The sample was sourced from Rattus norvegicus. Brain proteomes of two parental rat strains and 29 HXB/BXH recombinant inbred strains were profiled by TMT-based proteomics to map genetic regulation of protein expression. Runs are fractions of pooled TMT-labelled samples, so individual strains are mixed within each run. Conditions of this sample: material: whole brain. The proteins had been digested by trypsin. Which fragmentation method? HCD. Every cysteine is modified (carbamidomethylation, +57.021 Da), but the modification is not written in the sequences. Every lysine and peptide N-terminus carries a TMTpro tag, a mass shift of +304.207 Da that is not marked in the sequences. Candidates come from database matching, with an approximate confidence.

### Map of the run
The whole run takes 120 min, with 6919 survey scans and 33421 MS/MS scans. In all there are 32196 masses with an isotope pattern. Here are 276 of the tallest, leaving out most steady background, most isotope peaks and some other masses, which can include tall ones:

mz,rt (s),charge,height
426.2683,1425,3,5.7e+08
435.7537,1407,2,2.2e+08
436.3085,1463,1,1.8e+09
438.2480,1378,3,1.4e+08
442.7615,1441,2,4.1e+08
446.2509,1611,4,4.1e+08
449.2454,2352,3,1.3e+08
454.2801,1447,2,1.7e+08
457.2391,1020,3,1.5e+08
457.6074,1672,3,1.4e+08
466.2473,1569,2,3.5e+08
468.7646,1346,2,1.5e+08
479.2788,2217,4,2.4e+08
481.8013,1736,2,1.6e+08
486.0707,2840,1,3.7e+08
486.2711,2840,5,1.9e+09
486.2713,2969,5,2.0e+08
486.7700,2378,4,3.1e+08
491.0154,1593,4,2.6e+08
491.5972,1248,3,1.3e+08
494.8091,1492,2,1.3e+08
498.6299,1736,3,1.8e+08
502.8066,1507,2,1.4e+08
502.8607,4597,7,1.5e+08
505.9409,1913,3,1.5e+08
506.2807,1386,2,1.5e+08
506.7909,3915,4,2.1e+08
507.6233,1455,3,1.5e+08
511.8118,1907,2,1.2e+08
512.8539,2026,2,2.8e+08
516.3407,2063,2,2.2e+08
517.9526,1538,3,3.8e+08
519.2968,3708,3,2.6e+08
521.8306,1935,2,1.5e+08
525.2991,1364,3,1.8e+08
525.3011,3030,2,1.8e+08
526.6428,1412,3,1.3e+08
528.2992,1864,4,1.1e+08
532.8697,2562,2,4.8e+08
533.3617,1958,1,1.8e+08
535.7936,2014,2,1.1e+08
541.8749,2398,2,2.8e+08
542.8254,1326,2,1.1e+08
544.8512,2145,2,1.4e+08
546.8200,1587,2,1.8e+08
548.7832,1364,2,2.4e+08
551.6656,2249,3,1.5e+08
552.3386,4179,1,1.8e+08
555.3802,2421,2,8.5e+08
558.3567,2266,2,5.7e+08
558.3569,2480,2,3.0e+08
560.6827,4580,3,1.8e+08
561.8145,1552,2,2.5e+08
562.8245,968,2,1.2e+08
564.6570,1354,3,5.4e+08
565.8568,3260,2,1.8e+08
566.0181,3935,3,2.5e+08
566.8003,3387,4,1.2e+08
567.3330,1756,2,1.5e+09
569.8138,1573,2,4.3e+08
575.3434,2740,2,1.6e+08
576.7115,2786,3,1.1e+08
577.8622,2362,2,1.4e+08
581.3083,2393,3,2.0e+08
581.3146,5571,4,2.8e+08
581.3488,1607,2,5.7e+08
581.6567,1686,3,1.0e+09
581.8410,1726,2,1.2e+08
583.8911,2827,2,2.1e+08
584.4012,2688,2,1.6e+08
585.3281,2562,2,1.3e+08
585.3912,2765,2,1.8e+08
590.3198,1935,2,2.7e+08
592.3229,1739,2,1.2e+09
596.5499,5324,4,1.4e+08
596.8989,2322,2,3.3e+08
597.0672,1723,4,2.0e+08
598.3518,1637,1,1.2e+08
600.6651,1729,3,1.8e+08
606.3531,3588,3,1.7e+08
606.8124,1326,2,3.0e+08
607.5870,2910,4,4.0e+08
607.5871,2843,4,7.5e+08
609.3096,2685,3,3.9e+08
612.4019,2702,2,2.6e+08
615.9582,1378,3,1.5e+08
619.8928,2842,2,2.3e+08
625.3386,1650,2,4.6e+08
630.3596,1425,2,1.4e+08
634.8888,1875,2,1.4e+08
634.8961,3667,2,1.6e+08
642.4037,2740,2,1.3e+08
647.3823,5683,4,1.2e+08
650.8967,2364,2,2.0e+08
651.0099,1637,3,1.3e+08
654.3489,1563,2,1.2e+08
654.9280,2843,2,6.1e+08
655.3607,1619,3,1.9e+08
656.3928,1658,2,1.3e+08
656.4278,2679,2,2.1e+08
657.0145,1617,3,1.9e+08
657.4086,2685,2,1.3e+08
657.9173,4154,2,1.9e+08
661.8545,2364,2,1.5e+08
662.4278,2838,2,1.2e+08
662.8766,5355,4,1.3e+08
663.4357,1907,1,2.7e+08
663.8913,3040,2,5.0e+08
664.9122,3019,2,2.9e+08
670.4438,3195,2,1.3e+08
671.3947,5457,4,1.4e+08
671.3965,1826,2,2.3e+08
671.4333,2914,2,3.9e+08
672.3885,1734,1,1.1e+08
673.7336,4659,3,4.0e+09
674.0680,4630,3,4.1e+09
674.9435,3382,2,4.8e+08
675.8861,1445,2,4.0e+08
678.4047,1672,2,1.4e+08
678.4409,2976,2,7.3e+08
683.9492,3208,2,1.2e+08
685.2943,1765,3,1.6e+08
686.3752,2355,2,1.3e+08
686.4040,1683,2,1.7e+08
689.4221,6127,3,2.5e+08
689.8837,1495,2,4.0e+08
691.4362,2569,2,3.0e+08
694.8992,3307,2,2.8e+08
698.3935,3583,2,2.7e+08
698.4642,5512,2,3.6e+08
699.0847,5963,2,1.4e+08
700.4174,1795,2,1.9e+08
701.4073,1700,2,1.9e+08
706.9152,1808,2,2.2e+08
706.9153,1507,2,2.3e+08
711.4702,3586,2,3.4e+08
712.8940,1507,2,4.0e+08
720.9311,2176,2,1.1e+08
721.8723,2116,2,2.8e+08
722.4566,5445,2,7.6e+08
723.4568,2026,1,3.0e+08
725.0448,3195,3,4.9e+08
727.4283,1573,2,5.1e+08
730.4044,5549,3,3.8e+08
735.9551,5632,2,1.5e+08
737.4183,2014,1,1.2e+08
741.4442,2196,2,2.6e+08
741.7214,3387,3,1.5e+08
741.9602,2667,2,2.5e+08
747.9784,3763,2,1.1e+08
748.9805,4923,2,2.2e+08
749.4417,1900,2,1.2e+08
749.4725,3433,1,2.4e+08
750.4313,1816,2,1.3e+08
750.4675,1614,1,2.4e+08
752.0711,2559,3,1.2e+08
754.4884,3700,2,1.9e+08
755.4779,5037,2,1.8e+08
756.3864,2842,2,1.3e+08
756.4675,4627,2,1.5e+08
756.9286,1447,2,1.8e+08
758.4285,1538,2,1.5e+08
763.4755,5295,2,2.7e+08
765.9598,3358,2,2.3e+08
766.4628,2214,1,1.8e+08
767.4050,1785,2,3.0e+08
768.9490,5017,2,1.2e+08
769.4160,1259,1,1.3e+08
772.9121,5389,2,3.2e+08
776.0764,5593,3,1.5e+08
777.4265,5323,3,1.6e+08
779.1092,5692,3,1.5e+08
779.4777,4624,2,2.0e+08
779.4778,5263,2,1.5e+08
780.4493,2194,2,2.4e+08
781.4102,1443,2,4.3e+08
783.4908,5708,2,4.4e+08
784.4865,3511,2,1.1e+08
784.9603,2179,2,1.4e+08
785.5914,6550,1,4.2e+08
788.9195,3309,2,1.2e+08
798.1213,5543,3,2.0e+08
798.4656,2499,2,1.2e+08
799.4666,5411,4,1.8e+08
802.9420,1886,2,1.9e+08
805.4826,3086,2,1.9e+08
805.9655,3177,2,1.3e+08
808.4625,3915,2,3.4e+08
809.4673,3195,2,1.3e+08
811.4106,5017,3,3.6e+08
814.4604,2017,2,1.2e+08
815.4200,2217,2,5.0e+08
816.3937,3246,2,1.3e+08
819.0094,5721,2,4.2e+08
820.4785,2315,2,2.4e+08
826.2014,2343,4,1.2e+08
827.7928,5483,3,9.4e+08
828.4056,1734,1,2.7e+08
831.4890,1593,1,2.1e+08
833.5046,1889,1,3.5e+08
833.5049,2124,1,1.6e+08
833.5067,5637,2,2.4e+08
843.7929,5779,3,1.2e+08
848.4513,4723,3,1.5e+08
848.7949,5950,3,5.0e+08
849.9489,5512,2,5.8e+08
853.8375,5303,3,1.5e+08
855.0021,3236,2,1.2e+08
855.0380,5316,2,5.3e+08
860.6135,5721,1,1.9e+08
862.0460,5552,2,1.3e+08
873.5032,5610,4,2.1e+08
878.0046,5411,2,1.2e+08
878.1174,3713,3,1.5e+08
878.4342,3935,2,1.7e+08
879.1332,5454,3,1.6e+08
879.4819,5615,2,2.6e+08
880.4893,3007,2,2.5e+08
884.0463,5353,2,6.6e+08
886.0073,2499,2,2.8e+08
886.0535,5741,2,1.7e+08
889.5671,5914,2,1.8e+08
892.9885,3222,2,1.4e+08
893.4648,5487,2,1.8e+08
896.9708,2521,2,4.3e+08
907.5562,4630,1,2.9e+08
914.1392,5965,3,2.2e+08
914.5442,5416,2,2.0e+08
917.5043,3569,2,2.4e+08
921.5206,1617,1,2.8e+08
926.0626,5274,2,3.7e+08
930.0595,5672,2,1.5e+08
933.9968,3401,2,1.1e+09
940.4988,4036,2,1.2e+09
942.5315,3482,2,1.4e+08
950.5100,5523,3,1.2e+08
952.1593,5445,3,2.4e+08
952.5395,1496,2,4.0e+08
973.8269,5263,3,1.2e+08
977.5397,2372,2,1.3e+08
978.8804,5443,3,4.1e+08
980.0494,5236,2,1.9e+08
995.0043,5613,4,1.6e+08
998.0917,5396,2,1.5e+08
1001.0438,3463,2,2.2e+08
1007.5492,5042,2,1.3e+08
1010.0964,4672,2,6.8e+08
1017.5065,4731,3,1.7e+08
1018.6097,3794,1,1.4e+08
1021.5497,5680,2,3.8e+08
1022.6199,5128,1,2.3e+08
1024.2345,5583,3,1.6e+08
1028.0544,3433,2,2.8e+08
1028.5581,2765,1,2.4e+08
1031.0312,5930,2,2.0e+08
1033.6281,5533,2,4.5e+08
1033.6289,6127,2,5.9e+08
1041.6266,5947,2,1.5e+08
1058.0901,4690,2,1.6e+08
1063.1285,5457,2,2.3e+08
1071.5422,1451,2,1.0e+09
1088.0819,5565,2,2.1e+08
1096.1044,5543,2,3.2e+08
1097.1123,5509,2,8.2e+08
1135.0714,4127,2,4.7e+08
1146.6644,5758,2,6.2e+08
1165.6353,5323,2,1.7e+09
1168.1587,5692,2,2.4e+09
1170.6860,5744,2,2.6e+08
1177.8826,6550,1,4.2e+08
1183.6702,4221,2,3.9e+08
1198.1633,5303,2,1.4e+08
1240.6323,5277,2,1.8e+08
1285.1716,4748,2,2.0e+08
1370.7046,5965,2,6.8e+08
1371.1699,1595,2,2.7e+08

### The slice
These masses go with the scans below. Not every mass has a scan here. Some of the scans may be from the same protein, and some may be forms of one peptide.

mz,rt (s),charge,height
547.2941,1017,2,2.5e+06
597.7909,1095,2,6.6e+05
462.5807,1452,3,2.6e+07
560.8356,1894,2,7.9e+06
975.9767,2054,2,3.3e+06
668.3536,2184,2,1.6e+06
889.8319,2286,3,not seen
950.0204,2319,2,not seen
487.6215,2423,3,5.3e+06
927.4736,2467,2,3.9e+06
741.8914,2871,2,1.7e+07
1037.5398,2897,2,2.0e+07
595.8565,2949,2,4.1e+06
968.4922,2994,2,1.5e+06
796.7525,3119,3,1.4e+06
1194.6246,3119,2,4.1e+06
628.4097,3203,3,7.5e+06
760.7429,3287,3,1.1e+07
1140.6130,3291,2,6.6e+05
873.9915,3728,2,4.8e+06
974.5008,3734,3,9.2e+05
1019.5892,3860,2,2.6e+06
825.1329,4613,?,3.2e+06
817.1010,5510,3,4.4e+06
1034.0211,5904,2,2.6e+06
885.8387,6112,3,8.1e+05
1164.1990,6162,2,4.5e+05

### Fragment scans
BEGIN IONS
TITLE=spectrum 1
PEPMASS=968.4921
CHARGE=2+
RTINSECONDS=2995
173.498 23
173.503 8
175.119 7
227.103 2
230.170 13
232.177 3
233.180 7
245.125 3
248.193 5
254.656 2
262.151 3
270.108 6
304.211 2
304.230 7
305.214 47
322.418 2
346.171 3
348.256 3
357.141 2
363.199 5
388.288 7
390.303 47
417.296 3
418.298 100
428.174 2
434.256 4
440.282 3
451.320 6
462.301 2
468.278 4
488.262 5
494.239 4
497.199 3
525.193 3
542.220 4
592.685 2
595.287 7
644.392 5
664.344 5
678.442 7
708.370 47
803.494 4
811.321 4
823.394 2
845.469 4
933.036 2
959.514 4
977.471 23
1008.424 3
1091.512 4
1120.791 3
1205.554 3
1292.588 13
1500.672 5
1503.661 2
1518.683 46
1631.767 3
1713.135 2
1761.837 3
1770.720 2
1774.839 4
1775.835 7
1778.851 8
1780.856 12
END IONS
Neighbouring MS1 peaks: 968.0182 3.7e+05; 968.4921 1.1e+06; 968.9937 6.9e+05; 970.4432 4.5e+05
Fragment matches:
| m/z | ion |
|---|---|
| 175.119 | y1 |
| 227.103 | int. PE |
| 245.125 | y2-NH3 |
| 262.151 | y2 |
| 270.108 | int. PGD |
| 305.214 | intact tag |
| 346.171 | y3-NH3 |
| 363.199 | y3 |
| 390.303 | a1 |
| 418.298 | b1 |
| 428.174 | int. PESN |
| 494.239 | y4 |
| 542.220 | int. PESNN |
| 595.287 | y5 |
| 644.392 | b3 |
| 708.370 | y6 |
| 823.394 | y7 |
| 845.469 | b5 |
| 959.514 | b6 |
| 977.471 | y9 |
| 1091.512 | y10 |
| 1205.554 | y11 |
| 1292.588 | y12 |
| 1500.672 | y14-H2O |
| 1518.683 | y14 |
Match: LPESNNPGDLTMTSR
Certainty: 99%
Lower-ranked matches: none in contention

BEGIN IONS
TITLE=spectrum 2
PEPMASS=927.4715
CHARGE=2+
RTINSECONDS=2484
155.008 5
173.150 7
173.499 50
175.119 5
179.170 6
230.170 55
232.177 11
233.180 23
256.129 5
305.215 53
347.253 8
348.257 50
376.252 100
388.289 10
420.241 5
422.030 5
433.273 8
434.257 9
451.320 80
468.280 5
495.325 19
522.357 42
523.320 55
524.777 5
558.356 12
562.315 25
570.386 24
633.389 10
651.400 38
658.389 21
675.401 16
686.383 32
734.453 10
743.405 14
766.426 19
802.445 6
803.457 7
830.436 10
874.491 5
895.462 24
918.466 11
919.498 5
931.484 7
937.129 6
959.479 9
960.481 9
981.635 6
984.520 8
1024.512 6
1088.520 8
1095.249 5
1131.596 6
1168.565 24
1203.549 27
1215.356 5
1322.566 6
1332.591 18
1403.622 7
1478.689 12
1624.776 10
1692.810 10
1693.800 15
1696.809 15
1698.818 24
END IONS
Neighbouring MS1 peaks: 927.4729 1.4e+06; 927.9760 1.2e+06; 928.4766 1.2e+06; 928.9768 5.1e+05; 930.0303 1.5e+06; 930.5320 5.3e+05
Fragment matches:
| m/z | ion |
|---|---|
| 305.215 | intact tag |
| 348.257 | a1 |
| 376.252 | b1 |
| 451.320 | y1 |
| 495.325 | a2 |
| 522.357 | y2 |
| 523.320 | b2 |
| 633.389 | y3-H2O |
| 651.400 | y3 |
| 658.389 | a3 |
| 686.383 | b3 |
| 743.405 | b4 |
| 766.426 | y4 |
| 802.445 | a5 |
| 830.436 | b5 |
| 895.462 | y5 |
| 918.466 | p-H2O^2 |
| 931.484 | a6 |
| 959.479 | b6 |
| 960.481 | b6+i |
| 1024.512 | y6 |
| 1088.520 | b7 |
| 1168.565 | y8 |
| 1203.549 | b8 |
| 1332.591 | b9 |
| 1403.622 | b10 |
| 1478.689 | y10 |
Match: AFYGSEEDEAK
Certainty: 99%
Lower-ranked matches: none in contention

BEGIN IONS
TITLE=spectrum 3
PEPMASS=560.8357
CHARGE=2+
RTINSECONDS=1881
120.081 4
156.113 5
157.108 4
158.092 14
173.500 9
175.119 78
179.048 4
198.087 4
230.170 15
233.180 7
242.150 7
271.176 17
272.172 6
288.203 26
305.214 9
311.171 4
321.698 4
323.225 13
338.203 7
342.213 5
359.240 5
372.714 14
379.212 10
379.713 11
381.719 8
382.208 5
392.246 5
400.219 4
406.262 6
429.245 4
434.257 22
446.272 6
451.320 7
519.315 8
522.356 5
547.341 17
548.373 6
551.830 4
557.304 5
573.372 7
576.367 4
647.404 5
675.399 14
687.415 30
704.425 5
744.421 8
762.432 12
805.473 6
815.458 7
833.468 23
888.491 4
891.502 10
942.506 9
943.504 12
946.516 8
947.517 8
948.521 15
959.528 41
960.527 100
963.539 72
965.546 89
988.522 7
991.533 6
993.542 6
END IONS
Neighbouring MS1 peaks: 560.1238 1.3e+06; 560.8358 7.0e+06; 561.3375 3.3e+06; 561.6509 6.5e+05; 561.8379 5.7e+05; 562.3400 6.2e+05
Fragment matches:
| m/z | ion |
|---|---|
| 157.108 | y1-H2O |
| 158.092 | y1-NH3 |
| 175.119 | y1 |
| 271.176 | y2-NH3 |
| 288.203 | y2 |
| 305.214 | intact tag |
| 342.213 | y3-NH3 |
| 359.240 | y3 |
| 400.219 | int. IQSA |
| 406.262 | a1 |
| 429.245 | y4-NH3 |
| 434.257 | b1 |
| 446.272 | y4 |
| 547.341 | b2 |
| 551.830 | p-H2O^2 |
| 557.304 | y5-NH3 |
| 647.404 | a3 |
| 675.399 | b3 |
| 687.415 | y6 |
| 744.421 | b4-H2O |
| 762.432 | b4 |
| 805.473 | a5 |
| 815.458 | b5-H2O |
| 833.468 | b5 |
Match: EIQSALR
Certainty: 99%
Lower-ranked matches: none in contention

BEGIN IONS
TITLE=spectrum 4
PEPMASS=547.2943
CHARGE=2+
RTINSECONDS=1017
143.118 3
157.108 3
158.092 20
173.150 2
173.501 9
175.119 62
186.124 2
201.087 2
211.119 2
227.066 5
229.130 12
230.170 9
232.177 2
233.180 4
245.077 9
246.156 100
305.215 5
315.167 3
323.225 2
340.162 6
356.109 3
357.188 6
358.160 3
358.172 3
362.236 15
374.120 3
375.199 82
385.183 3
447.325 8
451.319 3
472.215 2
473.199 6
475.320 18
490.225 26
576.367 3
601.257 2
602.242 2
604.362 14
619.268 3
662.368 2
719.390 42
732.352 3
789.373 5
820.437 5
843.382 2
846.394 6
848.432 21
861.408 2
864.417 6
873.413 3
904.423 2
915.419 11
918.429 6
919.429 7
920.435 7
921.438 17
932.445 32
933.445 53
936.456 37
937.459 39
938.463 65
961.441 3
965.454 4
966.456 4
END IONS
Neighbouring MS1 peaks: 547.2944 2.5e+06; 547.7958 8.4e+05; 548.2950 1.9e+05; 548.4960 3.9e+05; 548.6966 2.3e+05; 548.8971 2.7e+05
Fragment matches:
| m/z | ion |
|---|---|
| 157.108 | y1-H2O |
| 158.092 | y1-NH3 |
| 175.119 | y1 |
| 201.087 | int. EA |
| 227.066 | int. ED-H2O |
| 229.130 | y2-NH3 |
| 245.077 | int. ED |
| 246.156 | y2 |
| 305.215 | intact tag |
| 356.109 | int. EDE-H2O |
| 357.188 | y3-H2O |
| 358.160 | int. IED |
| 358.172 | y3-NH3 |
| 362.236 | b1 |
| 374.120 | int. EDE |
| 375.199 | y3 |
| 447.325 | a2 |
| 472.215 | y4-H2O |
| 473.199 | y4-NH3 |
| 475.320 | b2 |
| 490.225 | y4 |
| 576.367 | a3 |
| 601.257 | y5-H2O |
| 602.242 | y5-NH3 |
| 604.362 | b3 |
| 619.268 | y5 |
| 719.390 | b4 |
| 732.352 | y6 |
| 820.437 | a5 |
| 848.432 | b5 |
Match: GIEDEAR
Certainty: 99%
Lower-ranked matches: none in contention

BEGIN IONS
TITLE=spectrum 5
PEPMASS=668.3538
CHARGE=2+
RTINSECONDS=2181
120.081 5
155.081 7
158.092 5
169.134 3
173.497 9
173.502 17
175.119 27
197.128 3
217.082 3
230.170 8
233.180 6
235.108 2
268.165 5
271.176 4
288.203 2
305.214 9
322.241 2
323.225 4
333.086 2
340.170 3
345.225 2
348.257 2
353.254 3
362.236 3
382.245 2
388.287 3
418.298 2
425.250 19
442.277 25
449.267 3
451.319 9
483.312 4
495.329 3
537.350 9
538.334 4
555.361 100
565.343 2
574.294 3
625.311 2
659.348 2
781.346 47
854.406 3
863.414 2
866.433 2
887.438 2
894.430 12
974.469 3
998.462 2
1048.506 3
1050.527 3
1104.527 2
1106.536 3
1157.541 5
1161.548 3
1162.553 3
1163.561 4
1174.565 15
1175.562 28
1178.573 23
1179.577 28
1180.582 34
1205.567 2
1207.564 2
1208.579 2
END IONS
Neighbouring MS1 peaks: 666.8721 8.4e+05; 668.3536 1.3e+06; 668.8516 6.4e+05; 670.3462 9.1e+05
Fragment matches:
| m/z | ion |
|---|---|
| 155.081 | int. PG |
| 158.092 | y1-NH3 |
| 175.119 | y1 |
| 268.165 | int. LPG |
| 271.176 | y2-NH3 |
| 288.203 | y2 |
| 305.214 | intact tag |
| 333.086 | int. CGD |
| 345.225 | y3 |
| 362.236 | b1 |
| 425.250 | y4-NH3 |
| 442.277 | y4 |
| 449.267 | b2 |
| 538.334 | y5-NH3 |
| 555.361 | y5 |
| 659.348 | p-H2O^2 |
| 781.346 | b5 |
| 866.433 | a6 |
| 887.438 | y8 |
| 894.430 | b6 |
| 974.469 | y9 |
| 1048.506 | b8 |
Match: GSCGDLPGLR
Certainty: 99%
Lower-ranked matches: none in contention

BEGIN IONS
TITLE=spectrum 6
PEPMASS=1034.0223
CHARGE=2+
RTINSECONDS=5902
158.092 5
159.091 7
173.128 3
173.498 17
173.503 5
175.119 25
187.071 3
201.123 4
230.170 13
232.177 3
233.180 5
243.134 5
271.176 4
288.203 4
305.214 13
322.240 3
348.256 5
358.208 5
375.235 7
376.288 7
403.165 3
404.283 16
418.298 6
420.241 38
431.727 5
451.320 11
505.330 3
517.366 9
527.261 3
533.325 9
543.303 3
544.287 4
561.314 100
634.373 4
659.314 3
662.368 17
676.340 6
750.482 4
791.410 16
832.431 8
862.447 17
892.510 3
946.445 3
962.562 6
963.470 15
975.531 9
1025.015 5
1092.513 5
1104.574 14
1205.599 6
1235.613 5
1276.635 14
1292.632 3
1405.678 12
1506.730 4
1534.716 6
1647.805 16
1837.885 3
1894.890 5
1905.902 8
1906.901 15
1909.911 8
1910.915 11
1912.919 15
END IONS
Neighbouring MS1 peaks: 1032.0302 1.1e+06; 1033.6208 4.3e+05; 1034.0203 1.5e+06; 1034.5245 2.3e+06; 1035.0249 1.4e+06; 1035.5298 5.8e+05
Fragment matches:
| m/z | ion |
|---|---|
| 158.092 | y1-NH3 |
| 159.091 | Imm-W |
| 173.128 | int. SL-CO |
| 175.119 | y1 |
| 201.123 | int. SL |
| 243.134 | int. LE |
| 271.176 | y2-NH3 |
| 288.203 | y2 |
| 305.214 | intact tag |
| 358.208 | y3-NH3 |
| 375.235 | y3 |
| 403.165 | int. MGVD |
| 420.241 | b1 |
| 505.330 | a2 |
| 533.325 | b2 |
| 543.303 | y4-H2O |
| 544.287 | y4-NH3 |
| 561.314 | y4 |
| 634.373 | a3 |
| 659.314 | y5-NH3 |
| 662.368 | b3 |
| 676.340 | y5 |
| 791.410 | b4 |
| 832.431 | y7 |
| 862.447 | b5 |
| 946.445 | y8-NH3 |
| 963.470 | y8 |
| 975.531 | b6 |
| 1025.015 | p-H2O^2 |
| 1092.513 | y9 |
| 1104.574 | b7 |
| 1205.599 | y10 |
| 1235.613 | b8 |
| 1276.635 | y11 |
| 1292.632 | b9 |
| 1405.678 | y12 |
| 1506.730 | b11 |
| 1534.716 | y13 |
| 1647.805 | y14 |
Match: DLEEALEMGVDWSLR
Certainty: 99%
Lower-ranked matches: none in contention

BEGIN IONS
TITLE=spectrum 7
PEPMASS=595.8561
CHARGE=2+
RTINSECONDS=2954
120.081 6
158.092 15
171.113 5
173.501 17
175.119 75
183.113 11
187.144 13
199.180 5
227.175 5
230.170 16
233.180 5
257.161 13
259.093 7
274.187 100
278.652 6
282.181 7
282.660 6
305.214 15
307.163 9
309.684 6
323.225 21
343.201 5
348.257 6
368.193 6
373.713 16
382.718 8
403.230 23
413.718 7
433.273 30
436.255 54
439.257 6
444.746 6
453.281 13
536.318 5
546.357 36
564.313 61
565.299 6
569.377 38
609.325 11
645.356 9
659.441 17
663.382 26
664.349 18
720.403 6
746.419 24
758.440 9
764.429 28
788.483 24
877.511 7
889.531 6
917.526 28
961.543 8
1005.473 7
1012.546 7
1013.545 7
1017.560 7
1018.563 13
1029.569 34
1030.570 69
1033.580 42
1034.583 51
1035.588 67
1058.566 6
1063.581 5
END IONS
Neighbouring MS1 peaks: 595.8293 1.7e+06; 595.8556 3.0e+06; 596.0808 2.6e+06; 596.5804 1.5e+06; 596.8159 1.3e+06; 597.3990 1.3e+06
Fragment matches:
| m/z | ion |
|---|---|
| 158.092 | y1-NH3 |
| 175.119 | y1 |
| 257.161 | y2-NH3 |
| 274.187 | y2 |
| 305.214 | intact tag |
| 403.230 | y3 |
| 433.273 | b1 |
| 546.357 | b2 |
| 645.356 | y5 |
| 758.440 | y6 |
| 788.483 | b4 |
| 889.531 | a5 |
| 917.526 | b5 |
Match: QLELEVR
Certainty: 90%
Lower-ranked matches: none in contention

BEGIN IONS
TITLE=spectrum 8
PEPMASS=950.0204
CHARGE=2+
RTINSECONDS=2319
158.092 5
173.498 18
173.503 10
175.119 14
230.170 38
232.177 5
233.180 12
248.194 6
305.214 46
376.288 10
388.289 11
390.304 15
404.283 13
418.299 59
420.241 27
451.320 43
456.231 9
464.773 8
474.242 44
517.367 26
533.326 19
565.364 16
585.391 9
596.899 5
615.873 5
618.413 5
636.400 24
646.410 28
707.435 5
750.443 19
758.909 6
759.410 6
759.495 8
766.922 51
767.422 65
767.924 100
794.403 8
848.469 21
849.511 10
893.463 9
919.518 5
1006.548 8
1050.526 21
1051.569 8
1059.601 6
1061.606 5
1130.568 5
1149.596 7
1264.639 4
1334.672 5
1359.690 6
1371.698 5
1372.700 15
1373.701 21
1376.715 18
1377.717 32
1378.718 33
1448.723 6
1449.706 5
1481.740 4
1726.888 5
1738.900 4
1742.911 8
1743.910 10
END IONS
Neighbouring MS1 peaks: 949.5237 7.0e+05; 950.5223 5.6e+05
Fragment matches:
| m/z | ion |
|---|---|
| 305.214 | intact tag |
| 390.304 | a1 |
| 418.299 | b1 |
| 451.320 | y1 |
| 517.367 | b2 |
| 565.364 | y2 |
| 618.413 | a3 |
| 636.400 | y3 |
| 646.410 | b3 |
| 750.443 | y4 |
| 848.469 | b5 |
| 849.511 | y5 |
| 1050.526 | b7 |
| 1051.569 | y7 |
| 1149.596 | b8 |
| 1334.672 | b10 |
| 1448.723 | b11 |
| 1481.740 | y11 |
Match: LVESDSDVNANK
Certainty: 99%
Lower-ranked matches: none in contention

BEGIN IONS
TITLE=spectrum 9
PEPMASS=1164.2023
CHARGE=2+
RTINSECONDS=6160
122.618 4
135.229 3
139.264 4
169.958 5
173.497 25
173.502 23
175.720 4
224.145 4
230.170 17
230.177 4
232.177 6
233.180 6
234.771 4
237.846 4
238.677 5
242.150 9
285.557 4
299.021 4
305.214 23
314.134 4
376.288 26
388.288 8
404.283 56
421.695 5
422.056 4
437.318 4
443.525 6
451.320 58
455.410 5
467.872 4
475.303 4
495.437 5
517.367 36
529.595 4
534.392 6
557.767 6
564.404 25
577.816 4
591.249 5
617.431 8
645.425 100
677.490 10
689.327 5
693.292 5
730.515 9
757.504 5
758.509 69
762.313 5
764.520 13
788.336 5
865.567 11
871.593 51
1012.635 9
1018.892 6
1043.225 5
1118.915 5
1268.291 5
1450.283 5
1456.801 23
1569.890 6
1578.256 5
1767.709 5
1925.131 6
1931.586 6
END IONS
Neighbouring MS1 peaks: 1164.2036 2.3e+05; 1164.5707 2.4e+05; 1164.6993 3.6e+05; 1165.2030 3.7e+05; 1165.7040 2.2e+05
Fragment matches:
| m/z | ion |
|---|---|
| 242.150 | int. LQ |
| 305.214 | intact tag |
| 314.134 | int. PES |
| 376.288 | a1 |
| 404.283 | b1 |
| 451.320 | y1 |
| 517.367 | b2 |
| 564.404 | y2 |
| 617.431 | a3 |
| 645.425 | b3 |
| 677.490 | y3 |
| 693.292 | int. PESMFT |
| 730.515 | a4 |
| 758.509 | b4 |
| 764.520 | y4 |
| 865.567 | y5 |
| 871.593 | b5 |
| 1012.635 | y6 |
| 1456.801 | y10 |
| 1569.890 | y11 |
Match: VLQIIPESMFTSLLK
Certainty: 99%
Lower-ranked matches: none in contention

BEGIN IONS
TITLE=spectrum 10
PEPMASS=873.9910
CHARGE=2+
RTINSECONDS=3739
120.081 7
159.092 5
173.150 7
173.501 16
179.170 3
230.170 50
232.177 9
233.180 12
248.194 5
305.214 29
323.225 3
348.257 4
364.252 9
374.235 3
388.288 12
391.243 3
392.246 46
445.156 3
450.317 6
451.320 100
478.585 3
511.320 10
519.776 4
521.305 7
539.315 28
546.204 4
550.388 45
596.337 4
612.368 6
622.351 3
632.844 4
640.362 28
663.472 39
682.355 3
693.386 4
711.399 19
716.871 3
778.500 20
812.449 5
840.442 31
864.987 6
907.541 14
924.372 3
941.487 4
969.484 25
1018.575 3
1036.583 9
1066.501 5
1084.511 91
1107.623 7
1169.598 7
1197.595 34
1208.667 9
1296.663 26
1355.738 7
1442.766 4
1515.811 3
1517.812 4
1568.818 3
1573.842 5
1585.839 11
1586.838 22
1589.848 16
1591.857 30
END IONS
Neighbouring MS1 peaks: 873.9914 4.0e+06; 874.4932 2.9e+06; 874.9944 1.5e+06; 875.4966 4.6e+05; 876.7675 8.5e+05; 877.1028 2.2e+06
Fragment matches:
| m/z | ion |
|---|---|
| 120.081 | Imm-F |
| 305.214 | intact tag |
| 364.252 | a1 |
| 392.246 | b1 |
| 445.156 | int. AEED |
| 451.320 | y1 |
| 511.320 | a2 |
| 521.305 | b2-H2O |
| 539.315 | b2 |
| 550.388 | y2 |
| 612.368 | a3 |
| 622.351 | b3-H2O |
| 640.362 | b3 |
| 663.472 | y3 |
| 693.386 | b4-H2O |
| 711.399 | b4 |
| 778.500 | y4 |
| 812.449 | a5 |
| 840.442 | b5 |
| 864.987 | p-H2O^2 |
| 907.541 | y5 |
| 941.487 | a6 |
| 969.484 | b6 |
| 1018.575 | y6-H2O |
| 1036.583 | y6 |
| 1066.501 | b7-H2O |
| 1084.511 | b7 |
| 1107.623 | y7 |
| 1169.598 | a8 |
| 1197.595 | b8 |
| 1208.667 | y8 |
| 1296.663 | b9 |
| 1355.738 | y9 |
Match: SFTAEEDIVK
Certainty: 99%
Lower-ranked matches: none in contention

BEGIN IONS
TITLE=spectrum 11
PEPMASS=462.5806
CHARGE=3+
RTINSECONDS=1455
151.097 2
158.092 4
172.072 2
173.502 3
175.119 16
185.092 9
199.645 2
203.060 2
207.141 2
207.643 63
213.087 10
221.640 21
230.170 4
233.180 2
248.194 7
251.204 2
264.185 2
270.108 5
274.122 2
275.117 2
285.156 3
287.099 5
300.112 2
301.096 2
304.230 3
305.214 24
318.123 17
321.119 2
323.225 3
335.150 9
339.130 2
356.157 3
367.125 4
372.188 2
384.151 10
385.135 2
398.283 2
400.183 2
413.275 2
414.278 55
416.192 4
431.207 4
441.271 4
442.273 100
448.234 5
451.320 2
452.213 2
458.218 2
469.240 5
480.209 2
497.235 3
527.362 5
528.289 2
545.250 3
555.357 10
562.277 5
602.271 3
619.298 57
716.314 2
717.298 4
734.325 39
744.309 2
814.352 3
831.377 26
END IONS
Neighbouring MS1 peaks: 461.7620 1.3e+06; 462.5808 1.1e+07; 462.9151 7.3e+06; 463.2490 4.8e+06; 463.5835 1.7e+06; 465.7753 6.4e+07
Fragment matches:
| m/z | ion |
|---|---|
| 158.092 | y1-NH3 |
| 172.072 | int. GN |
| 175.119 | y1 |
| 185.092 | int. PD-CO |
| 213.087 | int. PD |
| 221.640 | b1^2 |
| 270.108 | int. PDG |
| 274.122 | int. IC |
| 285.156 | int. GNI |
| 287.099 | int. DGN |
| 305.214 | intact tag |
| 318.123 | y2-NH3 |
| 335.150 | y2 |
| 384.151 | int. PDGN |
| 400.183 | int. DGNI |
| 414.278 | a1 |
| 416.192 | y7^2 |
| 431.207 | y3-NH3 |
| 442.273 | b1 |
| 448.234 | y3 |
| 497.235 | int. PDGNI |
| 527.362 | a2 |
| 545.250 | y4-NH3 |
| 555.357 | b2 |
| 562.277 | y4 |
| 602.271 | y5-NH3 |
| 619.298 | y5 |
| 716.314 | y6-H2O |
| 717.298 | y6-NH3 |
| 734.325 | y6 |
| 814.352 | y7-NH3 |
| 831.377 | y7 |
Match: HLPDGNICR
Certainty: 99%
Lower-ranked matches: none in contention

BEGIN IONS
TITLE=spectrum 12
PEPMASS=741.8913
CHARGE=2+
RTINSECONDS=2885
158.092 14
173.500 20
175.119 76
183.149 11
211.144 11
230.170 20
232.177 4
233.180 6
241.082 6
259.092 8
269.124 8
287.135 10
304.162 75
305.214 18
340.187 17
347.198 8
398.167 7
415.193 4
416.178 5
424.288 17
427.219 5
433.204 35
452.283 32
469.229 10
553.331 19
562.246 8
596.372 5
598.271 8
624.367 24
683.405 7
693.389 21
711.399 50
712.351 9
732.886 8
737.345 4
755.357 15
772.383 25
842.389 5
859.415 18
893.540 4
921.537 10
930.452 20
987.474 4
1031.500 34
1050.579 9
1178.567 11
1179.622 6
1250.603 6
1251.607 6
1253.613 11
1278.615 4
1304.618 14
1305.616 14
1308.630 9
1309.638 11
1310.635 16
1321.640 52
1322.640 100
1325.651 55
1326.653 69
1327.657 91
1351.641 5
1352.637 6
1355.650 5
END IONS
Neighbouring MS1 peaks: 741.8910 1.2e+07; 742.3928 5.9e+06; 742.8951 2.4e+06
Fragment matches:
| m/z | ion |
|---|---|
| 158.092 | y1-NH3 |
| 175.119 | y1 |
| 183.149 | int. PL-CO |
| 211.144 | int. PL |
| 241.082 | int. EE-H2O |
| 259.092 | int. EE |
| 287.135 | y2-NH3 |
| 304.162 | y2 |
| 305.214 | intact tag |
| 340.187 | int. PLE |
| 415.193 | y3-H2O |
| 416.178 | y3-NH3 |
| 424.288 | a1 |
| 427.219 | int. SPLE |
| 433.204 | y3 |
| 452.283 | b1 |
| 469.229 | int. PLEE |
| 553.331 | b2 |
| 562.246 | y4 |
| 596.372 | a3 |
| 598.271 | int. PLEEE |
| 624.367 | b3 |
| 683.405 | a4 |
| 693.389 | b4-H2O |
| 711.399 | b4 |
| 732.886 | p-H2O^2 |
| 755.357 | y6-NH3 |
| 772.383 | y6 |
| 842.389 | y7-NH3 |
| 859.415 | y7 |
| 893.540 | a6 |
| 921.537 | b6 |
| 930.452 | y8 |
| 1031.500 | y9 |
| 1050.579 | b7 |
| 1179.622 | b8 |
Match: FTASPLEEER
Certainty: 99%
Lower-ranked matches: none in contention

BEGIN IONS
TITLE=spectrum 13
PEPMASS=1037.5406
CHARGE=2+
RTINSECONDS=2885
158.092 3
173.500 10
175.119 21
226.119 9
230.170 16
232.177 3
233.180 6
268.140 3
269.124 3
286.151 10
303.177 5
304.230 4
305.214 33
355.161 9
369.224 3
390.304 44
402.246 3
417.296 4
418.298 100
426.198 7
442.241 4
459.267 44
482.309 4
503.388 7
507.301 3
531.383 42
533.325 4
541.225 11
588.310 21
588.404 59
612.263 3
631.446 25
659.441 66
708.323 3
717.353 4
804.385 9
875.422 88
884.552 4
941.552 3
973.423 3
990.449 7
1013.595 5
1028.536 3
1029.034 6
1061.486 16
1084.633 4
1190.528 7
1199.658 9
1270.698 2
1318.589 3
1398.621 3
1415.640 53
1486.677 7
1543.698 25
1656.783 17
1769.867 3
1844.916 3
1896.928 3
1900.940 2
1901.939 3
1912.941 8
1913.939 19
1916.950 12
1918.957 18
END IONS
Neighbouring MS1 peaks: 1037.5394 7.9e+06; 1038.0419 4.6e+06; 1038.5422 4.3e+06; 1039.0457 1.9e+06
Fragment matches:
| m/z | ion |
|---|---|
| 158.092 | y1-NH3 |
| 175.119 | y1 |
| 226.119 | int. PQ |
| 286.151 | y2-NH3 |
| 303.177 | y2 |
| 305.214 | intact tag |
| 355.161 | int. PQE |
| 390.304 | a1 |
| 402.246 | y3 |
| 418.298 | b1 |
| 426.198 | int. APQE |
| 442.241 | y4-NH3 |
| 459.267 | y4 |
| 503.388 | a2 |
| 531.383 | b2 |
| 541.225 | int. PQEAD |
| 588.310 | y5 |
| 588.404 | b3 |
| 612.263 | int. PQEADA |
| 631.446 | a4 |
| 659.441 | b4 |
| 708.323 | y13^2 |
| 717.353 | y6 |
| 804.385 | y7 |
| 875.422 | y8 |
| 884.552 | b6 |
| 973.423 | y9-NH3 |
| 990.449 | y9 |
| 1013.595 | b7 |
| 1028.536 | p-H2O^2 |
| 1029.034 | p-NH3^2 |
| 1061.486 | y10 |
| 1084.633 | b8 |
| 1190.528 | y11 |
| 1199.658 | b9 |
| 1270.698 | b10 |
| 1318.589 | y12 |
| 1398.621 | y13-NH3 |
| 1415.640 | y13 |
| 1486.677 | y14 |
| 1543.698 | y15 |
| 1656.783 | y16 |
Match: LLGAPQEADASEEGVQR
Certainty: 99%
Lower-ranked matches: none in contention

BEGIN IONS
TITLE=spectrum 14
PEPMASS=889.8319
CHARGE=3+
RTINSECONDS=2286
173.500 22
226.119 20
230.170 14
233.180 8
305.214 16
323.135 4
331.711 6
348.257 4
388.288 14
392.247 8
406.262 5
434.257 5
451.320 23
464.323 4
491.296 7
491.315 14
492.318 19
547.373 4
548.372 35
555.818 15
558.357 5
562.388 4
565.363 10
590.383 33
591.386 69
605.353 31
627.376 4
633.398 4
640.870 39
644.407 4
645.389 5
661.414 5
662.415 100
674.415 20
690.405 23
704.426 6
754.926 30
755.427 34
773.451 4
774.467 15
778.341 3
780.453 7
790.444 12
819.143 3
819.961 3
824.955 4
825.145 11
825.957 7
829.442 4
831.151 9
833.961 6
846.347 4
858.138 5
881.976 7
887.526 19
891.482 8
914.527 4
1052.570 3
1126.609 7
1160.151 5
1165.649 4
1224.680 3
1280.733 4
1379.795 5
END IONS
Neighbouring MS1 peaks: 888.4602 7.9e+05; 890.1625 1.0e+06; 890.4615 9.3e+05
Fragment matches:
| m/z | ion |
|---|---|
| 226.119 | int. PQ |
| 305.214 | intact tag |
| 331.711 | y3^2 |
| 406.262 | a1 |
| 434.257 | b1 |
| 451.320 | y1 |
| 491.296 | b3^2 |
| 555.818 | b4^2 |
| 565.363 | y2 |
| 605.353 | b5^2 |
| 640.870 | b6^2 |
| 644.407 | y3-H2O |
| 645.389 | y3-NH3 |
| 662.415 | y3 |
| 690.405 | b7^2 |
| 754.926 | b8^2 |
| 755.427 | b8^2+i |
| 773.451 | y4-NH3 |
| 790.444 | b9^2 |
| 824.955 | b10-H2O^2 |
| 833.961 | b10^2 |
| 881.976 | b11-H2O^2 |
| 887.526 | y5 |
| 1280.733 | b6 |
| 1379.795 | b7 |
Match: EKDEVAVEASNPQPNK
Certainty: 99%
Lower-ranked matches: none in contention

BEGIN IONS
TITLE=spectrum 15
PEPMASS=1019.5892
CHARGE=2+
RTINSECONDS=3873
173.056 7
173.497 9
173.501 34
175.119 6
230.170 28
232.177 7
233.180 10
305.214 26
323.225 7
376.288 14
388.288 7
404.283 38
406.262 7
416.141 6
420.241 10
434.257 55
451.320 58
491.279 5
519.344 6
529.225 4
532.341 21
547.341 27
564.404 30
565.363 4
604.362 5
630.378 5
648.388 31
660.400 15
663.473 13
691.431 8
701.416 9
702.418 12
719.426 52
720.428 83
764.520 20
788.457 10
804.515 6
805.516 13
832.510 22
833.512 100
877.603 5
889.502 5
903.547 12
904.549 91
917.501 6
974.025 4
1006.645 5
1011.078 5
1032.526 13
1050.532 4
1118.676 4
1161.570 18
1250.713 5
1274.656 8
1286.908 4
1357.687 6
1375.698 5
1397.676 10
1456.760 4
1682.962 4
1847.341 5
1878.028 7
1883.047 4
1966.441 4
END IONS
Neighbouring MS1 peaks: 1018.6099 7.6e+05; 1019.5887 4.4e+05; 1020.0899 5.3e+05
Fragment matches:
| m/z | ion |
|---|---|
| 305.214 | intact tag |
| 376.288 | a1 |
| 404.283 | b1 |
| 451.320 | y1 |
| 532.341 | b2 |
| 564.404 | y2 |
| 660.400 | b3 |
| 663.473 | y3 |
| 764.520 | y4 |
| 788.457 | b4 |
| 877.603 | y5 |
| 889.502 | a5 |
| 917.501 | b5 |
| 1006.645 | y6 |
| 1011.078 | p-NH3^2 |
| 1032.526 | b6 |
| 1161.570 | b7 |
| 1250.713 | y8 |
| 1274.656 | b8 |
| 1357.687 | b9-H2O |
| 1375.698 | b9 |
| 1456.760 | b10-H2O |
Match: VQQQEDEITVLK
Certainty: 99%
Lower-ranked matches: none in contention

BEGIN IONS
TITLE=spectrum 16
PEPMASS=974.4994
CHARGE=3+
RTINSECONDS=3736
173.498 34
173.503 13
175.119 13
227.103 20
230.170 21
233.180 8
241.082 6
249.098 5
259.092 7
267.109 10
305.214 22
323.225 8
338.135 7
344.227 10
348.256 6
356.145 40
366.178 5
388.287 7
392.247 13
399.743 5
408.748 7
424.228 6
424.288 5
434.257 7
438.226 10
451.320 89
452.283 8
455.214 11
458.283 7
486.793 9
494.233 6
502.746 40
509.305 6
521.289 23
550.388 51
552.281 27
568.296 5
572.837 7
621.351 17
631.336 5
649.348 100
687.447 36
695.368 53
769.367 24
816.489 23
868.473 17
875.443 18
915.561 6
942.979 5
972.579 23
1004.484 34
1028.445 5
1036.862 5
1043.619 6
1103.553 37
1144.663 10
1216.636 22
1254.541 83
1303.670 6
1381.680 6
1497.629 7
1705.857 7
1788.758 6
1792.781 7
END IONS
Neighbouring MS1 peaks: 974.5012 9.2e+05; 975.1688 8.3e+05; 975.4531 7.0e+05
Fragment matches:
| m/z | ion |
|---|---|
| 227.103 | int. PE |
| 241.082 | int. EE-H2O |
| 249.098 | int. EH-H2O |
| 259.092 | int. EE |
| 267.109 | int. EH |
| 305.214 | intact tag |
| 338.135 | int. PEE-H2O |
| 344.227 | y3^2 |
| 356.145 | int. PEE |
| 366.178 | int. VEH |
| 392.247 | b1 |
| 399.743 | y4-H2O^2 |
| 408.748 | y4^2 |
| 451.320 | y1 |
| 455.214 | int. PEEV |
| 458.283 | y5^2 |
| 486.793 | y6^2 |
| 521.289 | b2 |
| 550.388 | y2 |
| 568.296 | int. PEEVL |
| 572.837 | y8^2 |
| 621.351 | a3 |
| 631.336 | b3-H2O |
| 649.348 | b3 |
| 687.447 | y3 |
| 816.489 | y4 |
| 875.443 | b5 |
| 915.561 | y5 |
| 972.579 | y6 |
| 1004.484 | b6 |
| 1043.619 | y7 |
| 1103.553 | b7 |
| 1144.663 | y8 |
| 1216.636 | b8 |
| 1303.670 | b9 |
| 1705.857 | y13 |
Match: SEQPEEVLSSEEETAGVEHVK
Certainty: 99%
Lower-ranked matches: none in contention

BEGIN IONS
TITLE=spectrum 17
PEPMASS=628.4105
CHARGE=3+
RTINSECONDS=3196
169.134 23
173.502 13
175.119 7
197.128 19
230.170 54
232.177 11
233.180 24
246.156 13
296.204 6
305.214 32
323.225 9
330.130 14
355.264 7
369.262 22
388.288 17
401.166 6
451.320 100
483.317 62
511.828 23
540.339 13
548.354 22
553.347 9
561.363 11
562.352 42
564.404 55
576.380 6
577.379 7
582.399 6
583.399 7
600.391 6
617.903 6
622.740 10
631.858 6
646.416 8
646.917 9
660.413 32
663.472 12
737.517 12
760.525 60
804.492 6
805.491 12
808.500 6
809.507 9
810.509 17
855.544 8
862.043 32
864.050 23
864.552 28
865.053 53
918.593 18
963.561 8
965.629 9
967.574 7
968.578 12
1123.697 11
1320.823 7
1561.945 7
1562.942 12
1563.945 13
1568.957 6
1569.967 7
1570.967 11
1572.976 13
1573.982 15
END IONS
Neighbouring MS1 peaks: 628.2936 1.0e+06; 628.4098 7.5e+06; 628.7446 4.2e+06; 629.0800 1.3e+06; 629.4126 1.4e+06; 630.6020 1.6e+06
Fragment matches:
| m/z | ion |
|---|---|
| 169.134 | int. PV-CO |
| 197.128 | int. PV |
| 305.214 | intact tag |
| 369.262 | b1^2 |
| 451.320 | y1 |
| 483.317 | b3^2 |
| 511.828 | b4^2 |
| 553.347 | b5-H2O^2 |
| 562.352 | b5^2 |
| 564.404 | y2 |
| 622.740 | p-NH3^3 |
| 660.413 | b7^2 |
| 663.472 | y3 |
| 737.517 | b1 |
| 760.525 | y4 |
| 918.593 | y6 |
| 965.629 | b3 |
| 1123.697 | b5 |
Match: KLDGTPVIK
Certainty: 99%
Lower-ranked matches: none in contention

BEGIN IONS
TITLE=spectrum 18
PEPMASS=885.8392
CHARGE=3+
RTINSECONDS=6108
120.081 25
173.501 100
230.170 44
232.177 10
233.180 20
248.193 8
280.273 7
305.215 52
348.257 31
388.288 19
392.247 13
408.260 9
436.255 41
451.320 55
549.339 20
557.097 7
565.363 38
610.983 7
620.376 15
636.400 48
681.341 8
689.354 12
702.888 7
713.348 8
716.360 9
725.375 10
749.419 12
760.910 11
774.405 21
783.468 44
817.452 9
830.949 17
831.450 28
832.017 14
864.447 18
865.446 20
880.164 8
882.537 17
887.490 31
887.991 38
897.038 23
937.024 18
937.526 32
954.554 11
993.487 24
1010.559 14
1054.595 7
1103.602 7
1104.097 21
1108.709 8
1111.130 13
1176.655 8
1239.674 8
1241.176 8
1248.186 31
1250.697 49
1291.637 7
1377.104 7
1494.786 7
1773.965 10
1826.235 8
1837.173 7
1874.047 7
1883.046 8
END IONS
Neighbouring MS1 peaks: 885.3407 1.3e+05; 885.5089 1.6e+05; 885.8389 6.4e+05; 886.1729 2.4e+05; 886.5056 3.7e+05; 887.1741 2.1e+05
Fragment matches:
| m/z | ion |
|---|---|
| 120.081 | Imm-F |
| 305.215 | intact tag |
| 408.260 | a1 |
| 436.255 | b1 |
| 451.320 | y1 |
| 549.339 | b2 |
| 565.363 | y2 |
| 620.376 | b3 |
| 636.400 | y3 |
| 689.354 | b9^2 |
| 716.360 | b10-NH3^2 |
| 749.419 | b4 |
| 774.405 | b11^2 |
| 783.468 | y4 |
| 830.949 | b12^2 |
| 831.450 | b12^2+i |
| 832.017 | y12^2 |
| 864.447 | b5 |
| 880.164 | p-NH3^3 |
| 882.537 | y5 |
| 887.490 | b13^2 |
| 887.991 | b13^2+i |
| 937.024 | b14^2 |
| 937.526 | b14^2+i |
| 993.487 | b6 |
| 1010.559 | b15^2 |
| 1108.709 | y7 |
| 1773.965 | b13 |
Match: MLAEDELRDAVLLVFANK
Certainty: 99%
Lower-ranked matches: none in contention

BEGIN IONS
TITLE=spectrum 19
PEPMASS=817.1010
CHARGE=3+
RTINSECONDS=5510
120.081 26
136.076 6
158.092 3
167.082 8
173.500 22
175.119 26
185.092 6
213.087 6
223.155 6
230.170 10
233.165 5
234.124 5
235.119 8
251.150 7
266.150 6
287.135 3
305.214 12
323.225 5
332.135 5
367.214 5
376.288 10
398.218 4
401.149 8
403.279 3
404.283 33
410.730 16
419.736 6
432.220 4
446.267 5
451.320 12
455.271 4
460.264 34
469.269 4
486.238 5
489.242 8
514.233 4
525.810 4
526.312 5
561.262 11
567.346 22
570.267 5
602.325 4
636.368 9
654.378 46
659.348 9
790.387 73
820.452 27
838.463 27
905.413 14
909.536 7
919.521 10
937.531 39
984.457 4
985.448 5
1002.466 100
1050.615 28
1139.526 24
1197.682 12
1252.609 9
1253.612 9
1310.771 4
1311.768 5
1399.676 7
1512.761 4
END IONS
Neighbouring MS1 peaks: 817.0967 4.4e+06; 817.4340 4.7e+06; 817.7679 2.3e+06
Fragment matches:
| m/z | ion |
|---|---|
| 120.081 | Imm-F |
| 136.076 | Imm-Y |
| 158.092 | y1-NH3 |
| 167.082 | int. SP-H2O |
| 175.119 | y1 |
| 185.092 | int. SP |
| 213.087 | int. PD |
| 223.155 | int. LH-CO |
| 235.119 | int. HP |
| 251.150 | int. LH |
| 287.135 | y2-NH3 |
| 305.214 | intact tag |
| 376.288 | a1 |
| 398.218 | int. FLH |
| 401.149 | int. PDMG |
| 404.283 | b1 |
| 432.220 | y4 |
| 489.242 | y5 |
| 514.233 | int. PDMGI |
| 561.262 | y11-H2O^2 |
| 567.346 | b2 |
| 570.267 | y11^2 |
| 602.325 | y6 |
| 636.368 | b3-H2O |
| 654.378 | b3 |
| 659.348 | y7 |
| 790.387 | y8 |
| 820.452 | b5-H2O |
| 838.463 | b5 |
| 905.413 | y9 |
| 909.536 | a6 |
| 919.521 | b6-H2O |
| 937.531 | b6 |
| 984.457 | y10-H2O |
| 985.448 | y10-NH3 |
| 1002.466 | y10 |
| 1050.615 | b7 |
| 1139.526 | y11 |
| 1197.682 | b8 |
| 1252.609 | y12 |
| 1253.612 | y12+i |
| 1310.771 | b9 |
| 1311.768 | b9+i |
| 1399.676 | y13 |
| 1512.761 | y14 |
Match: VYSPSVLFLHPDMGIGGAER
Certainty: 99%
Lower-ranked matches: none in contention

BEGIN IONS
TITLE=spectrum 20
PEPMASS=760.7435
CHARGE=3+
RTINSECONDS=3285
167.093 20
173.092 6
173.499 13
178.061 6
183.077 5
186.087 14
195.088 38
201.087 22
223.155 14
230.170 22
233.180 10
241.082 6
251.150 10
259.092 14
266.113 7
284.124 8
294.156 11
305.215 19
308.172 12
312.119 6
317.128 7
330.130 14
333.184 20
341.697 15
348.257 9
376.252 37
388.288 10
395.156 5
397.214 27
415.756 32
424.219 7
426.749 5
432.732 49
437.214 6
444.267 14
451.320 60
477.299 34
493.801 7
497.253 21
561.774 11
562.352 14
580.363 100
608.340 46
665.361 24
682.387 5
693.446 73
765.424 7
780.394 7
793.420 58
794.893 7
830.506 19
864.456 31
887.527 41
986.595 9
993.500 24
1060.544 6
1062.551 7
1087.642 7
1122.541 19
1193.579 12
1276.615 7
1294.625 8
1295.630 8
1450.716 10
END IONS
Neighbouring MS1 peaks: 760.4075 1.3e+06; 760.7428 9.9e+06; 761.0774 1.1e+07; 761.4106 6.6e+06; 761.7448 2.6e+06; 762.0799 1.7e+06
Fragment matches:
| m/z | ion |
|---|---|
| 167.093 | int. GH-CO |
| 173.092 | int. AT |
| 183.077 | int. AE-H2O |
| 186.087 | int. GQ |
| 195.088 | int. GH |
| 201.087 | int. AE |
| 223.155 | int. HI-CO |
| 241.082 | int. EE-H2O |
| 251.150 | int. HI |
| 259.092 | int. EE |
| 294.156 | int. VGH |
| 305.215 | intact tag |
| 308.172 | int. GHI |
| 312.119 | int. AEE-H2O |
| 317.128 | int. MGQ |
| 330.130 | int. AEE |
| 348.257 | a1 |
| 376.252 | b1 |
| 415.756 | y4^2 |
| 437.214 | int. GHIE |
| 444.267 | y5^2 |
| 451.320 | y1 |
| 477.299 | b2 |
| 493.801 | y6^2 |
| 562.352 | y2-H2O |
| 580.363 | y2 |
| 608.340 | b3 |
| 665.361 | b4 |
| 693.446 | y3 |
| 765.424 | a5 |
| 793.420 | b5 |
| 830.506 | y4 |
| 864.456 | b6 |
| 887.527 | y5 |
| 986.595 | y6 |
| 993.500 | b7 |
| 1087.642 | y7 |
| 1122.541 | b8 |
| 1193.579 | b9 |
| 1276.615 | b10-H2O |
| 1294.625 | b10 |
| 1295.630 | b10+i |
| 1450.716 | b12 |
Match: ATMGQAEEATVGHIEK
Certainty: 99%
Lower-ranked matches: none in contention

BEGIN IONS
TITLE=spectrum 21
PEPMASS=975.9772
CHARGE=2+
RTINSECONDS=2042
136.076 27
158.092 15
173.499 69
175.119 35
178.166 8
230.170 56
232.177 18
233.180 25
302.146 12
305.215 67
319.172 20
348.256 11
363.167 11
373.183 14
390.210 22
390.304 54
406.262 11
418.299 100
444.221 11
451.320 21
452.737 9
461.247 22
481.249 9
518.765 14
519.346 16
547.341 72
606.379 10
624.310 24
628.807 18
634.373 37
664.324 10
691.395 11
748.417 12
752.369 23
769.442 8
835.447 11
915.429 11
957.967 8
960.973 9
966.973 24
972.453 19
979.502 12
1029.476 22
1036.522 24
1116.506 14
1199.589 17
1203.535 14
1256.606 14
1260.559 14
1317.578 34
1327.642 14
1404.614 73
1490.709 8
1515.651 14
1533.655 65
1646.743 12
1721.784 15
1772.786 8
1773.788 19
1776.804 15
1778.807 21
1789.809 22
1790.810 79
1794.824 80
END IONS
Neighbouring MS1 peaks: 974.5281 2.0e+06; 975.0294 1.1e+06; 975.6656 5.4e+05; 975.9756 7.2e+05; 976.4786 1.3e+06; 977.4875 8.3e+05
Fragment matches:
| m/z | ion |
|---|---|
| 136.076 | Imm-Y |
| 158.092 | y1-NH3 |
| 175.119 | y1 |
| 302.146 | y3-NH3 |
| 305.215 | intact tag |
| 319.172 | y3 |
| 363.167 | int. GAYA |
| 373.183 | y4-NH3 |
| 390.210 | y4 |
| 390.304 | a1 |
| 418.299 | b1 |
| 444.221 | y5-NH3 |
| 461.247 | y5 |
| 519.346 | a2 |
| 547.341 | b2 |
| 606.379 | a3 |
| 624.310 | y6 |
| 634.373 | b3 |
| 691.395 | b4 |
| 748.417 | b5 |
| 752.369 | y8 |
| 835.447 | b6 |
| 915.429 | y9 |
| 966.973 | p-H2O^2 |
| 972.453 | y10 |
| 979.502 | b8 |
| 1029.476 | y11 |
| 1036.522 | b9 |
| 1116.506 | y12 |
| 1199.589 | b10 |
| 1203.535 | y13 |
| 1256.606 | b11 |
| 1260.559 | y14 |
| 1317.578 | y15 |
| 1327.642 | b12 |
| 1404.614 | y16 |
| 1490.709 | b13 |
| 1515.651 | y17-H2O |
| 1533.655 | y17 |
Match: LESGGSSGGYGAYAAGSR
Certainty: 99%
Lower-ranked matches: none in contention

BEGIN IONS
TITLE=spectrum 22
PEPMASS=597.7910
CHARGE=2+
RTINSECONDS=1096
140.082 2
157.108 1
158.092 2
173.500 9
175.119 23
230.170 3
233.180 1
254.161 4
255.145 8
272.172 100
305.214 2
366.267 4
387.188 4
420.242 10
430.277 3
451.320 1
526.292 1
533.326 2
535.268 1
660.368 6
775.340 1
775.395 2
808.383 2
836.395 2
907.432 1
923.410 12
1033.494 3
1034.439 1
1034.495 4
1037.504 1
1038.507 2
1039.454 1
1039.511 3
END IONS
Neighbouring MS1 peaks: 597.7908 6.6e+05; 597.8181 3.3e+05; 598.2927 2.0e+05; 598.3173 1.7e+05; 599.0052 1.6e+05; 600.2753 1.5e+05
Fragment matches:
| m/z | ion |
|---|---|
| 157.108 | y1-H2O |
| 158.092 | y1-NH3 |
| 175.119 | y1 |
| 254.161 | y2-H2O |
| 255.145 | y2-NH3 |
| 272.172 | y2 |
| 305.214 | intact tag |
| 420.242 | b1 |
| 533.326 | b2 |
| 775.340 | y6 |
| 808.383 | b4 |
| 923.410 | b5 |
Match: DICDDPR
Certainty: 98%
Lower-ranked matches: none in contention

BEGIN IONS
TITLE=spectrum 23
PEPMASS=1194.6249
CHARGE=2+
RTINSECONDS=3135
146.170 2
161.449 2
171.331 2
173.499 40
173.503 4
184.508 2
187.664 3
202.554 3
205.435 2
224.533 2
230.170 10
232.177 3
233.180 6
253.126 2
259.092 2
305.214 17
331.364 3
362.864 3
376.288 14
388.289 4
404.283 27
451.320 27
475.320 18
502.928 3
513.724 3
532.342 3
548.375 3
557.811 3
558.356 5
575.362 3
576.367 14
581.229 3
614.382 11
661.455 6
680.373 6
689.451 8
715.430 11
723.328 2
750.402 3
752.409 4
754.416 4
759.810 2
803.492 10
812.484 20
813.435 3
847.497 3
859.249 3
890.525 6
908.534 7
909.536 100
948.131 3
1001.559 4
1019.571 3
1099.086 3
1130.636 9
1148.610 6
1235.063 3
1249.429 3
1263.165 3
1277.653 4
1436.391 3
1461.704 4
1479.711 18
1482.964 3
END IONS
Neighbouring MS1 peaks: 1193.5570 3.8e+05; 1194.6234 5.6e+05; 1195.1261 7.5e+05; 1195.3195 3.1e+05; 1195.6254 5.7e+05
Fragment matches:
| m/z | ion |
|---|---|
| 259.092 | int. EE |
| 305.214 | intact tag |
| 376.288 | a1 |
| 404.283 | b1 |
| 451.320 | y1 |
| 475.320 | b2 |
| 548.375 | a3 |
| 558.356 | b3-H2O |
| 576.367 | b3 |
| 614.382 | y2 |
| 661.455 | a4 |
| 689.451 | b4 |
| 715.430 | y3 |
| 803.492 | b5 |
| 812.484 | y4 |
| 890.525 | b6 |
| 909.536 | y5 |
| 1001.559 | b7-H2O |
| 1019.571 | b7 |
| 1148.610 | b8 |
| 1277.653 | b9 |
| 1461.704 | b11-H2O |
| 1479.711 | b11 |
Match: VATLNSEEESDPPTYK
Certainty: 99%
Lower-ranked matches: none in contention

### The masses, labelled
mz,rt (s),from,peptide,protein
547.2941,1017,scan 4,GIEDEAR,Pitpnm1
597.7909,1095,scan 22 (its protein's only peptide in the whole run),DICDDPR,Capn5 (rests on one peptide)
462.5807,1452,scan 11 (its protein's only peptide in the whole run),HLPDGNICR,Bphl (rests on one peptide)
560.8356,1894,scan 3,EIQSALR,KIAA1549 homolog (D3Z9D0)
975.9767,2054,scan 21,LESGGSSGGYGAYAAGSR,Shank1
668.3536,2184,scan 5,GSCGDLPGLR,Map3k12
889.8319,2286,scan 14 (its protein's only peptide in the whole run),EKDEVAVEASNPQPNK,Ctif (rests on one peptide)
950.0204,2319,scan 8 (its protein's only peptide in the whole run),LVESDSDVNANK,Nav1 (rests on one peptide)
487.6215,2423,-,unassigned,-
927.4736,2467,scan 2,AFYGSEEDEAK,Ap3b2
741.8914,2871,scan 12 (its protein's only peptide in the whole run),FTASPLEEER,Blvra (rests on one peptide)
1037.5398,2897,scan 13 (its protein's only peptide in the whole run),LLGAPQEADASEEGVQR,Cst3 (rests on one peptide)
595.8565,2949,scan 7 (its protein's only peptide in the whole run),QLELEVR,Evpl (rests on one peptide)
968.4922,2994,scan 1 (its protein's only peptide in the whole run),LPESNNPGDLTMTSR,Tmem132b (rests on one peptide)
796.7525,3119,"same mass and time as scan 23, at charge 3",VATLNSEEESDPPTYK,Hdlbp
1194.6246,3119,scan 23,VATLNSEEESDPPTYK,Hdlbp
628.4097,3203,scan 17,KLDGTPVIK,Dnal1
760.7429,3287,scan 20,ATMGQAEEATVGHIEK,Akap5
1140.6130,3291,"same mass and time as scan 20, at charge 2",ATMGQAEEATVGHIEK,Akap5
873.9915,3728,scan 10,SFTAEEDIVK,Ap3b2
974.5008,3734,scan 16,SEQPEEVLSSEEETAGVEHVK,Ptprn2
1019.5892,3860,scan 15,VQQQEDEITVLK,Eml4
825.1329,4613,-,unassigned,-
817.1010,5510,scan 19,VYSPSVLFLHPDMGIGGAER,Alg2
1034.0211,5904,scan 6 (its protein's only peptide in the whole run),DLEEALEMGVDWSLR,Rtcb (rests on one peptide)
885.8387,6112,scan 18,MLAEDELRDAVLLVFANK,Arf1 (or a close relative)
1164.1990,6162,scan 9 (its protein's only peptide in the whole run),VLQIIPESMFTSLLK,Washc5 (rests on one peptide)

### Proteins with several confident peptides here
- Scans 2 and 10: 2 peptides of AP-3 complex subunit beta (Ap3b2, A0ABK0LB40). These scans cover residues 268-278 and 529-538 of its 1101 residues.